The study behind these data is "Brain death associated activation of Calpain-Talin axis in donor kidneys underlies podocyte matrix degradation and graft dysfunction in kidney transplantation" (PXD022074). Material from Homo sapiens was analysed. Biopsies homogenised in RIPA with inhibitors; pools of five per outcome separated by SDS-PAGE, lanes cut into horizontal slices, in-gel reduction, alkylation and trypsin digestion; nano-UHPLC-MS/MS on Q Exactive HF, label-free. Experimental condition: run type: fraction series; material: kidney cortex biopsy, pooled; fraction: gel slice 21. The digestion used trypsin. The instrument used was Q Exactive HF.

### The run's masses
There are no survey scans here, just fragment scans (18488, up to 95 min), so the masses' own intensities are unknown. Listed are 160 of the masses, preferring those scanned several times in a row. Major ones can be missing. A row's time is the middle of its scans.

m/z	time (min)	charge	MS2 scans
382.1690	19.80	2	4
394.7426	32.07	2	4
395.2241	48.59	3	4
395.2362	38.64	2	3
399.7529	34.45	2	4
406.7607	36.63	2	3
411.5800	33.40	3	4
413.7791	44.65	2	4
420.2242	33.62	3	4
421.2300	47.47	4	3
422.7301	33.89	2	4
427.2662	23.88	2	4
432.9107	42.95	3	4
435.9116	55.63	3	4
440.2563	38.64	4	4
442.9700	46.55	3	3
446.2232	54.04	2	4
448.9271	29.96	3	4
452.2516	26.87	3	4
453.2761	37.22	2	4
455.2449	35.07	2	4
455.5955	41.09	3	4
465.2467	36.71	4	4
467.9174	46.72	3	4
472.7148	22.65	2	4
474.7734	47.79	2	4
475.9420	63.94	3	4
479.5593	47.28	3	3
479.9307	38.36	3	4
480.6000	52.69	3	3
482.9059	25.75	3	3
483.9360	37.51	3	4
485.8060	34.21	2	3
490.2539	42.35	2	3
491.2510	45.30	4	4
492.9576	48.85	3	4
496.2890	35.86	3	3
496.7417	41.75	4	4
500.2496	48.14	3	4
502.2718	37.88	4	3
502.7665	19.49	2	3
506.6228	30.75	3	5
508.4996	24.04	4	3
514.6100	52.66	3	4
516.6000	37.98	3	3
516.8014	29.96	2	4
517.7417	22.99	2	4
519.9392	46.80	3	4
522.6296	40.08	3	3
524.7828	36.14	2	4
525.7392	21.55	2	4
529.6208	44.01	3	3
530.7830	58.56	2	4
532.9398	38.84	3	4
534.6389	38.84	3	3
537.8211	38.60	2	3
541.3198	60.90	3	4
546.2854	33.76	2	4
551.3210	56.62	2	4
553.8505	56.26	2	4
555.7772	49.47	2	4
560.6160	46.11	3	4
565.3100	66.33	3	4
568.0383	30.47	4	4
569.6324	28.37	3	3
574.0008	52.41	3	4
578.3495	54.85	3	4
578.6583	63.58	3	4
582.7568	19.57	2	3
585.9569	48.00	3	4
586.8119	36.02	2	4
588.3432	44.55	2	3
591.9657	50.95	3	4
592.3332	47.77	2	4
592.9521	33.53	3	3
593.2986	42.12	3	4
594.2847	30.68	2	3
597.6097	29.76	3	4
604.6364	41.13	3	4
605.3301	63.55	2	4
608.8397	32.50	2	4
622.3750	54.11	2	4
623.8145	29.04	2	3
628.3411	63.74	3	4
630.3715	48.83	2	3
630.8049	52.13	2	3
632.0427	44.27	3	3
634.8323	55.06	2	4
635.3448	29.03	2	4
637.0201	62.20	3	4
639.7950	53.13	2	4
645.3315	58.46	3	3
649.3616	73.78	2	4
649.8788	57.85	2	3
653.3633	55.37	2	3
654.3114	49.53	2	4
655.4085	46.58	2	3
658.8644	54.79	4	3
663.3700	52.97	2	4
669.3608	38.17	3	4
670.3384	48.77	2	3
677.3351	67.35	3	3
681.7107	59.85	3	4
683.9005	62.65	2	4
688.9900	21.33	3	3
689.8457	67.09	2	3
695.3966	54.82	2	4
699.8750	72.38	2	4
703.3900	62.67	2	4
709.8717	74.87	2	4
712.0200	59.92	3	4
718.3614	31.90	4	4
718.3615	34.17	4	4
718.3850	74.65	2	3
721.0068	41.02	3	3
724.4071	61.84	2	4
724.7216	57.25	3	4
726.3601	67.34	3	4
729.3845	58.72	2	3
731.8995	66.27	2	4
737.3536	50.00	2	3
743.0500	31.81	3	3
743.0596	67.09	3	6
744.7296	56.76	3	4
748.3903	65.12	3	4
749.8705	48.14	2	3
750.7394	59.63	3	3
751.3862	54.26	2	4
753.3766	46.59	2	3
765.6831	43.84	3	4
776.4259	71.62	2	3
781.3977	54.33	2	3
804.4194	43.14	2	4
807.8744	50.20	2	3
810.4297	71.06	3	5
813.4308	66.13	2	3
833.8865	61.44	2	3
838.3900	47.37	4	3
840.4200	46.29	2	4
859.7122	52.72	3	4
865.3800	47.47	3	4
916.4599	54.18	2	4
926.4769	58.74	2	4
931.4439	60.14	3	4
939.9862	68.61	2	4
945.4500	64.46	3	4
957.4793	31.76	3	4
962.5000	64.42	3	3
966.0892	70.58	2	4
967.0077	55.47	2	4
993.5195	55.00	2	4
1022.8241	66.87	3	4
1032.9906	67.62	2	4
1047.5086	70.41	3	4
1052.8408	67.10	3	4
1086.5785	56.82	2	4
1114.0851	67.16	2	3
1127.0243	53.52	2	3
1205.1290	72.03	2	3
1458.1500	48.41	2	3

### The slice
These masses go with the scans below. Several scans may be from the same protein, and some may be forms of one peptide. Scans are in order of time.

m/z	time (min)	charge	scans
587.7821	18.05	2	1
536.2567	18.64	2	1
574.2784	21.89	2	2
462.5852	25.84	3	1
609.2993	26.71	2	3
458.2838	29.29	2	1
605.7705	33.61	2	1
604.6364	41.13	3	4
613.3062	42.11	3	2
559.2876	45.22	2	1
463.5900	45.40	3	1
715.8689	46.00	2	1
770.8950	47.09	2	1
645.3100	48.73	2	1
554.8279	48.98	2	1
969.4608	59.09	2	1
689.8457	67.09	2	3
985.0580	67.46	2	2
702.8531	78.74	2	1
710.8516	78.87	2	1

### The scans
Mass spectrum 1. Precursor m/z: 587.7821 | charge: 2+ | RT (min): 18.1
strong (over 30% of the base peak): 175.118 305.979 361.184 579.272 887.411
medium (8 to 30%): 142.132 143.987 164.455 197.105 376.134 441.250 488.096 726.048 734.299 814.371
Best hit: GRQVGSGGDGER (confidence 90%)
Protein: Acyl-CoA-binding domain-containing protein 5 (ACBD5, Q5T8D3)
Ions assigned: 175.118 -> y1, 197.105 -> b2-NH3, 361.184 -> y3, 441.250 -> b4, 579.272 -> prec-NH3 2+, 734.299 -> y8, 814.371 -> b9

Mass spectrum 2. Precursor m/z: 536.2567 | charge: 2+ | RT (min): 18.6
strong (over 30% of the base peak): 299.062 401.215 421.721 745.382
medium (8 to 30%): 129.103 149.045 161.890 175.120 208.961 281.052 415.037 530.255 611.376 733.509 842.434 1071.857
Best hit: GGDPSKEPER (confidence 99%)
Protein: NADH dehydrogenase [ubiquinone] 1 beta subcomplex subunit 8, mitochondrial (NDUFB8, O95169)
Ions assigned: 175.120 -> y1, 401.215 -> y3, 421.721 -> y7 2+, 530.255 -> y4, 745.382 -> y6, 842.434 -> y7

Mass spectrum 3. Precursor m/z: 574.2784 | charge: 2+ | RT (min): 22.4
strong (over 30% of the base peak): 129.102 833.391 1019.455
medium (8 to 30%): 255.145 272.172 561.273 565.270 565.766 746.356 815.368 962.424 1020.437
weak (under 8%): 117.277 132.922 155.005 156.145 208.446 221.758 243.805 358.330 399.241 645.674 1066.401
Best hit: KGESGQSW(ox)PR (confidence 70%); or something else (confidence 30%)
Protein: Prostaglandin E synthase 3 (PTGES3, Q15185), if the peptide is right
Ions assigned: 255.145 -> y2-NH3, 272.172 -> y2, 561.273 -> y4, 565.270 -> prec-H2O 2+, 565.766 -> prec-NH3 2+, 746.356 -> y6, 815.368 -> y7-H2O, 833.391 -> y7, 962.424 -> y8, 1019.455 -> y9

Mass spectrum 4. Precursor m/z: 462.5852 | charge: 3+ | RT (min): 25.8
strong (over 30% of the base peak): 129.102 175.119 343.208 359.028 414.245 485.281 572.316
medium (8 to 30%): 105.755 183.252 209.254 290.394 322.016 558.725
Best hit: LEKSEGGLSAAPAR (confidence 90%)
Protein: AP-3 complex subunit sigma-2 (AP3S2, P59780) (or a close relative)
Ions assigned: 175.119 -> y1, 343.208 -> y3, 414.245 -> y4, 485.281 -> y5, 572.316 -> y6

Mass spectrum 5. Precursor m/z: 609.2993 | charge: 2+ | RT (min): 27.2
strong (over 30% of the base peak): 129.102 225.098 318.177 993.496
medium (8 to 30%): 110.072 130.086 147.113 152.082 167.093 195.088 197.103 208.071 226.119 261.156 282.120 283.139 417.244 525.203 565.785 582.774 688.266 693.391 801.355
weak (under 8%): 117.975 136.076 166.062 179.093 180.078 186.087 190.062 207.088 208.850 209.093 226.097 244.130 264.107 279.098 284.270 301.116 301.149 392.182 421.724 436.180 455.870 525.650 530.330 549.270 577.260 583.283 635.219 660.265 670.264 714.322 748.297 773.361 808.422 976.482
Best hit: SHGQDYLVGNK (confidence 99%)
Protein: Glutathione S-transferase A1 (GSTA1, P08263) (or a close relative)
Ions assigned: 110.072 -> imm(H), 129.102 -> y1-H2O, 130.086 -> y1-NH3, 136.076 -> imm(Y), 147.113 -> y1, 167.093 -> int. HG-CO, 186.087 -> int. GQ, 195.088 -> int. HG, 197.103 -> a2, 207.088 -> b2-H2O, 225.098 -> b2, 244.130 -> y2-NH3, 261.156 -> y2, 264.107 -> b3-H2O, 279.098 -> int. DY, 282.120 -> b3, 301.116 -> int. GQD, 301.149 -> y3-NH3, 318.177 -> y3, 392.182 -> int. DYL, 417.244 -> y4, 525.203 -> b5, 530.330 -> y5, 565.785 -> y10 2+, 670.264 -> b6-H2O, 688.266 -> b6, 693.391 -> y6, 773.361 -> a7, 801.355 -> b7, 808.422 -> y7, 976.482 -> y9-NH3, 993.496 -> y9

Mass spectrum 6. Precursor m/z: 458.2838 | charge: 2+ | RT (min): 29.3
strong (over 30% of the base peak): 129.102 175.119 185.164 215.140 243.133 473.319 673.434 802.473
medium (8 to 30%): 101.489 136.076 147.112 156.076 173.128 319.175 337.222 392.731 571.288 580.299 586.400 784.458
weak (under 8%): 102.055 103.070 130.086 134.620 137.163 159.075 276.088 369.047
Best hit: IESIGLKR (confidence 98%)
Protein: PRA1 family protein 2 (PRAF2, O60831)
Ions assigned: 102.055 -> imm(E), 175.119 -> y1, 215.140 -> a2, 243.133 -> b2, 337.222 -> y6 2+, 473.319 -> y4, 586.400 -> y5, 673.434 -> y6, 784.458 -> y7-H2O, 802.473 -> y7

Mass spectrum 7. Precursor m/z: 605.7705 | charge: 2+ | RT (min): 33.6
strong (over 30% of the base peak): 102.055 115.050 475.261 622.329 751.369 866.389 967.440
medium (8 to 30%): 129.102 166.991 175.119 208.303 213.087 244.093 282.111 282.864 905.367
Best hit: GGETDEFSNVR (confidence 99%)
Protein: Acyl-CoA-binding domain-containing protein 5 (ACBD5, Q5T8D3)
Ions assigned: 102.055 -> imm(E), 115.050 -> b2, 175.119 -> y1, 244.093 -> b3, 475.261 -> y4, 622.329 -> y5, 751.369 -> y6, 866.389 -> y7, 967.440 -> y8

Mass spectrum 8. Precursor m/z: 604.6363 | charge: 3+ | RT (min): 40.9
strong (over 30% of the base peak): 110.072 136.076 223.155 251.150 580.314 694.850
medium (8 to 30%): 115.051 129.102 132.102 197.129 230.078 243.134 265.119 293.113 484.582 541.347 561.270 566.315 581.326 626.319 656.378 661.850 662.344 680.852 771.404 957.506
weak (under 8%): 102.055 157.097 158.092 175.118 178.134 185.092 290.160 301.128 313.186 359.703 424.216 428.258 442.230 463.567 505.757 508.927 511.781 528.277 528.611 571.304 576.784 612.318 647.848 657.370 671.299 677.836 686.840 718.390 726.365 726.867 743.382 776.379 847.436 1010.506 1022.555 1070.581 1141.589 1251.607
Best hit: GGDPSKEPERVVHYEI (confidence 99%)
Protein: NADH dehydrogenase [ubiquinone] 1 beta subcomplex subunit 8, mitochondrial (NDUFB8, O95169)
Ions assigned: 102.055 -> imm(E), 110.072 -> imm(H), 115.051 -> b2, 132.102 -> y1, 136.076 -> imm(Y), 157.097 -> int. PS-CO, 185.092 -> int. PS, 230.078 -> b3, 243.134 -> y2-H2O, 265.119 -> int. YE-CO, 293.113 -> int. YE, 301.128 -> int. HY, 313.186 -> int. PSK, 442.230 -> int. PSKE, 528.277 -> y13 3+, 528.611 -> y13 3+ isotope, 561.270 -> y4, 571.304 -> y9 2+, 576.784 -> b11 2+, 626.319 -> b12 2+, 671.299 -> b7, 694.850 -> b13 2+, 743.382 -> y12 2+, 776.379 -> b14 2+, 1141.589 -> y9

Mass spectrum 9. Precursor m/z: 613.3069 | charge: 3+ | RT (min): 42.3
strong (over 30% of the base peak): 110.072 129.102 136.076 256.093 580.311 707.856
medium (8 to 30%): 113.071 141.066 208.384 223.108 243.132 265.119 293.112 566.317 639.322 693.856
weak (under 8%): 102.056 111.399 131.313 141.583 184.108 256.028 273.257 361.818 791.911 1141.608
Best hit: (+26)-GGDPSKEPERVVHYEI (confidence 35%); or something else (confidence 65%)
Protein: NADH dehydrogenase [ubiquinone] 1 beta subcomplex subunit 8, mitochondrial (NDUFB8, O95169), if the peptide is right
Ions assigned: 102.056 -> imm(E), 110.072 -> imm(H), 113.071 -> a2, 136.076 -> imm(Y), 141.066 -> b2, 243.132 -> y2-H2O, 256.093 -> b3, 265.119 -> int. YE-CO, 293.112 -> int. YE, 639.322 -> b12 2+, 707.856 -> b13 2+, 791.911 -> y13 2+, 1141.608 -> y9

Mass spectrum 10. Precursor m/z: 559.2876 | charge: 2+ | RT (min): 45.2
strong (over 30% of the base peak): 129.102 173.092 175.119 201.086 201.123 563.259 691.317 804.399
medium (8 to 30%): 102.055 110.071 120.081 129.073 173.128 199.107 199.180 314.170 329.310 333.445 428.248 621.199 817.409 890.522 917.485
Best hit: AELLQDIC(cam)R (confidence 99%)
Protein: Vimentin-type intermediate filament-associated coiled-coil protein (VMAC, Q2NL98)
Ions assigned: 102.055 -> imm(E), 173.092 -> a2, 175.119 -> y1, 201.086 -> b2, 314.170 -> b3, 563.259 -> y4, 691.317 -> y5, 804.399 -> y6, 917.485 -> y7

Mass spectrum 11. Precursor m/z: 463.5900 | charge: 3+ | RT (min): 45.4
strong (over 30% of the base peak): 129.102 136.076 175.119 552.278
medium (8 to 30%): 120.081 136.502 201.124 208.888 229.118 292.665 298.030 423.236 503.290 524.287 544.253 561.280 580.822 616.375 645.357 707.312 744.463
Best hit: VEIDGMKLVQTR (confidence 99%)
Protein: Glutathione S-transferase A1 (GSTA1, P08263) (or a close relative)
Ions assigned: 175.119 -> y1, 201.124 -> a2, 229.118 -> b2, 503.290 -> y4, 524.287 -> y9 2+, 580.822 -> y10 2+, 616.375 -> y5, 645.357 -> y11 2+, 744.463 -> y6

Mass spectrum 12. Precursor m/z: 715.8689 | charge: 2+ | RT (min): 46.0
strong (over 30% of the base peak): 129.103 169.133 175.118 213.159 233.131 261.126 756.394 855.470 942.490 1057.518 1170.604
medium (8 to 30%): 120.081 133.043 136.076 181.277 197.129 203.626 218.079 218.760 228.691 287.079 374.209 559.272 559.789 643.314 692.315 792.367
Best hit: M(ox)LLDSVLTTHER (confidence 99%)
Protein: Large ribosomal subunit protein mL48 (MRPL48, Q96GC5)
Ions assigned: 175.118 -> y1, 197.129 -> b2-CH4SO, 213.159 -> int. VL, 233.131 -> a2, 261.126 -> b2, 374.209 -> b3, 643.314 -> y5, 756.394 -> y6, 855.470 -> y7, 942.490 -> y8, 1057.518 -> y9, 1170.604 -> y10

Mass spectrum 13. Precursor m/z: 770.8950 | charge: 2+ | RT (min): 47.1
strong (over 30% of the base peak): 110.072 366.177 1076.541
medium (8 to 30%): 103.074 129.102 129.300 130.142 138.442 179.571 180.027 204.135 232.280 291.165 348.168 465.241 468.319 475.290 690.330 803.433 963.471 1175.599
Best hit: EVHVLC(cam)LGLDNSGK (confidence 99%)
Protein: ADP-ribosylation factor-like protein 6 (ARL6, Q9H0F7)
Ions assigned: 110.072 -> imm(H), 129.102 -> y1-H2O, 204.135 -> y2, 291.165 -> y3, 348.168 -> b3-H2O, 366.177 -> b3, 465.241 -> b4, 690.330 -> y7, 803.433 -> y8, 963.471 -> y9, 1076.541 -> y10, 1175.599 -> y11

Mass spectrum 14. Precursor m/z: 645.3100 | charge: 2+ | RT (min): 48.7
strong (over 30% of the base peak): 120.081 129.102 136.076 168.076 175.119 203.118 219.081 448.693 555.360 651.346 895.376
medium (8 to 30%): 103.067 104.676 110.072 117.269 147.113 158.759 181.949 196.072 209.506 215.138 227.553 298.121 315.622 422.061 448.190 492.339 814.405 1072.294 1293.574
Best hit: no reliable match

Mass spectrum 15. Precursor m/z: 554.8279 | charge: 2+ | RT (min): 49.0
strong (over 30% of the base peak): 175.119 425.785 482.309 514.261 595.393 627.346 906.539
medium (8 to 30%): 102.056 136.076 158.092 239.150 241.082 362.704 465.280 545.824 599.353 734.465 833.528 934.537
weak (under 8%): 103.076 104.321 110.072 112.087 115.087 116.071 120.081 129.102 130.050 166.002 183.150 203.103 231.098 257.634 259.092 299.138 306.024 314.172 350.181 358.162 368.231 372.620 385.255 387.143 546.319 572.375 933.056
Best hit: (ac)-SEVRLPPLR (confidence 99%)
Protein: PRA1 family protein 2 (PRAF2, O60831)
Ions assigned: 102.056 -> a1, 112.087 -> imm(R-NH3), 130.050 -> b1, 158.092 -> y1-NH3, 175.119 -> y1, 231.098 -> a2, 241.082 -> b2-H2O, 257.634 -> b4 2+, 259.092 -> b2, 358.162 -> b3, 362.704 -> b6 2+, 368.231 -> y3-NH3, 385.255 -> y3, 425.785 -> y7 2+, 465.280 -> y4-NH3, 482.309 -> y4, 514.261 -> b4, 545.824 -> prec-H2O 2+, 546.319 -> prec-NH3 2+, 595.393 -> y5, 599.353 -> a5, 627.346 -> b5, 734.465 -> y6-NH3, 833.528 -> y7-NH3, 906.539 -> a8, 934.537 -> b8

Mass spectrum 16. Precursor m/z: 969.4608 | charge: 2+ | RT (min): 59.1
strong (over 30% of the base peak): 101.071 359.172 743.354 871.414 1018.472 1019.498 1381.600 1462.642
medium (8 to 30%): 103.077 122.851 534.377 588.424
Best hit: FTQVSDELFQGGPNWGR (confidence 90%)
Protein: Bcl-2-like protein 2 (BCL2L2, Q92843)
Ions assigned: 101.071 -> imm(Q), 359.172 -> b3-H2O, 743.354 -> y7, 871.414 -> y8, 1018.472 -> y9, 1462.642 -> y13

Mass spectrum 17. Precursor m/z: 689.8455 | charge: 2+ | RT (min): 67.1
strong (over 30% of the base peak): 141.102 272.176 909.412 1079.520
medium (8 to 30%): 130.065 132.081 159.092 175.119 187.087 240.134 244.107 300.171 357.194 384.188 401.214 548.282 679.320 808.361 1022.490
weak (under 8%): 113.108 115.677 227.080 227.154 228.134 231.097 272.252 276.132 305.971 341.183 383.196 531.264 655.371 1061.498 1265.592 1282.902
Best hit: LWGLTEMFPER (confidence 99%)
Protein: Mitochondrial import receptor subunit TOM22 homolog (TOMM22, Q9NS69)
Ions assigned: 159.092 -> imm(W), 175.119 -> y1, 231.097 -> int. TE, 244.107 -> int. WG, 272.176 -> a2, 300.171 -> b2, 357.194 -> b3, 384.188 -> y3-NH3, 401.214 -> y3, 548.282 -> y4, 679.320 -> y5, 808.361 -> y6, 909.412 -> y7, 1022.490 -> y8, 1061.498 -> y9-H2O, 1079.520 -> y9, 1265.592 -> y10

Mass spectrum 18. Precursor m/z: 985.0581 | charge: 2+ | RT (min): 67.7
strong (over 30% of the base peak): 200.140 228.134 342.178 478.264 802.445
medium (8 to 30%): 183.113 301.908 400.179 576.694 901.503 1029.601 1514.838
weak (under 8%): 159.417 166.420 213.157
Best hit: NINIGDISIKVPNLPSFK (confidence 90%)
Protein: AP-3 complex subunit sigma-1 (AP3S1, Q92572)
Ions assigned: 200.140 -> a2, 228.134 -> b2, 342.178 -> b3, 400.179 -> int. NIGD, 478.264 -> y4, 802.445 -> y7, 901.503 -> y8, 1029.601 -> y9, 1514.838 -> y14

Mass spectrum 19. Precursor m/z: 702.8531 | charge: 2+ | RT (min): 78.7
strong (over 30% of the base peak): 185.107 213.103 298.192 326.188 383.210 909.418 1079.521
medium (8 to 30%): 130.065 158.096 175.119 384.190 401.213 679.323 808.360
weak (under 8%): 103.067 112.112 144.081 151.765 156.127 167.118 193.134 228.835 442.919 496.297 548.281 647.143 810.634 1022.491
Compared with scan 17, this peptide measures about 26.02 Da heavier. The peaks in common include scan 17's y1, y3, y4, y5, y6, y7, y8 and y9. Moved by the same mass: scan 17's b2 to 326.188, b3 to 383.210.
Best hit: (+26)-LWGLTEMFPER (confidence 85%); or something else (confidence 15%)
Protein: Mitochondrial import receptor subunit TOM22 homolog (TOMM22, Q9NS69)
Ions assigned: 112.112 -> a1, 175.119 -> y1, 298.192 -> a2, 326.188 -> b2, 383.210 -> b3, 384.190 -> y3-NH3, 401.213 -> y3, 496.297 -> b4, 548.281 -> y4, 679.323 -> y5, 808.360 -> y6, 909.418 -> y7, 1022.491 -> y8, 1079.521 -> y9

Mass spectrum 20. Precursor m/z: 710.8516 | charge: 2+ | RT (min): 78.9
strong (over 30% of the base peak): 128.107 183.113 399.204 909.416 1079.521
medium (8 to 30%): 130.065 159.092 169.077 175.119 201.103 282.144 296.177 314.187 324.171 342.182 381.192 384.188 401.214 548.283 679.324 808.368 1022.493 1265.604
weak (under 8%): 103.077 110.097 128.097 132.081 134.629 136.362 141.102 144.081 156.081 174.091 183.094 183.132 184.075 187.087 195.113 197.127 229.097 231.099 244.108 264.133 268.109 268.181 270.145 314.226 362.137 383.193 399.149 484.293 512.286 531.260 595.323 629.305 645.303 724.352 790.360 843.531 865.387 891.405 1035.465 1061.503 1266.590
Relative to scan 17, this peptide measures about 42.01 Da heavier. Recurring here: that scan's y3, y4, y5, y6, y7, y8, y9 and y10. Shifted by that mass: scan 17's b2 to 342.182, b3 to 399.204.
Best hit: (ac)-LWGLTEMFPER (confidence 85%); or something else (confidence 15%)
Protein: Mitochondrial import receptor subunit TOM22 homolog (TOMM22, Q9NS69)
Ions assigned: 128.107 -> a1, 159.092 -> imm(W), 175.119 -> y1, 231.099 -> int. TE, 244.108 -> int. WG, 314.187 -> a2, 324.171 -> b2-H2O, 342.182 -> b2, 362.137 -> int. TEM, 381.192 -> b3-H2O, 384.188 -> y3-NH3, 399.204 -> b3, 401.214 -> y3, 484.293 -> a4, 512.286 -> b4, 531.260 -> y4-NH3, 548.283 -> y4, 595.323 -> b5-H2O, 679.324 -> y5, 790.360 -> y6-H2O, 808.368 -> y6, 891.405 -> y7-H2O, 909.416 -> y7, 1022.493 -> y8, 1061.503 -> y9-H2O, 1079.521 -> y9, 1265.604 -> y10

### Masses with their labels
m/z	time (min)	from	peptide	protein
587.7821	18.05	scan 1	GRQVGSGGDGER	ACBD5
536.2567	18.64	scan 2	GGDPSKEPER	NDUFB8
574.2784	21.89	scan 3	KGESGQSW(ox)PR (uncertain)	PTGES3, if the peptide is right
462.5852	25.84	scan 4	LEKSEGGLSAAPAR	AP3S2 (or a close relative)
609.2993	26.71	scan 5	SHGQDYLVGNK	GSTA1 (or a close relative)
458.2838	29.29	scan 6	IESIGLKR	PRAF2
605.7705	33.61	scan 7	GGETDEFSNVR	ACBD5
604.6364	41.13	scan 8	GGDPSKEPERVVHYEI	NDUFB8
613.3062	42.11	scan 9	(+26)-GGDPSKEPERVVHYEI (only a guess)	NDUFB8, if the peptide is right
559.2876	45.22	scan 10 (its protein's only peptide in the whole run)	AELLQDIC(cam)R	VMAC (rests on one peptide)
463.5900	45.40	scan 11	VEIDGMKLVQTR	GSTA1 (or a close relative)
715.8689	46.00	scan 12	M(ox)LLDSVLTTHER	MRPL48
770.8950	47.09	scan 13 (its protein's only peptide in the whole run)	EVHVLC(cam)LGLDNSGK	ARL6 (rests on one peptide)
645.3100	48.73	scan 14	unassigned	-
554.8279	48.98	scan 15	(ac)-SEVRLPPLR	PRAF2
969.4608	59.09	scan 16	FTQVSDELFQGGPNWGR	BCL2L2
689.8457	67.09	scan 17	LWGLTEMFPER	TOMM22
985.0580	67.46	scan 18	NINIGDISIKVPNLPSFK	AP3S1
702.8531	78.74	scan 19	(+26)-LWGLTEMFPER	TOMM22
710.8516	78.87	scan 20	(ac)-LWGLTEMFPER	TOMM22

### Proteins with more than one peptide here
- Scans 1 and 7: 2 peptides of Acyl-CoA-binding domain-containing protein 5 (ACBD5, Q5T8D3). These scans cover residues 397-407 and 423-434 of its 534 residues.
- Scans 2 and 8: 2 peptides of NADH dehydrogenase [ubiquinone] 1 beta subcomplex subunit 8, mitochondrial (NDUFB8, O95169). These scans cover residues 171-186 of its 186 residues. Scan 9 may belong here too.
- Scans 5 and 11: 2 peptides of Glutathione S-transferase A1 (GSTA1, P08263). These scans cover residues 58-69 and 142-152 of its 222 residues. Each could also come from a close relative.
- Scans 6 and 15: 2 peptides of PRA1 family protein 2 (PRAF2, O60831). These scans cover residues 2-10 and 153-160 of its 178 residues.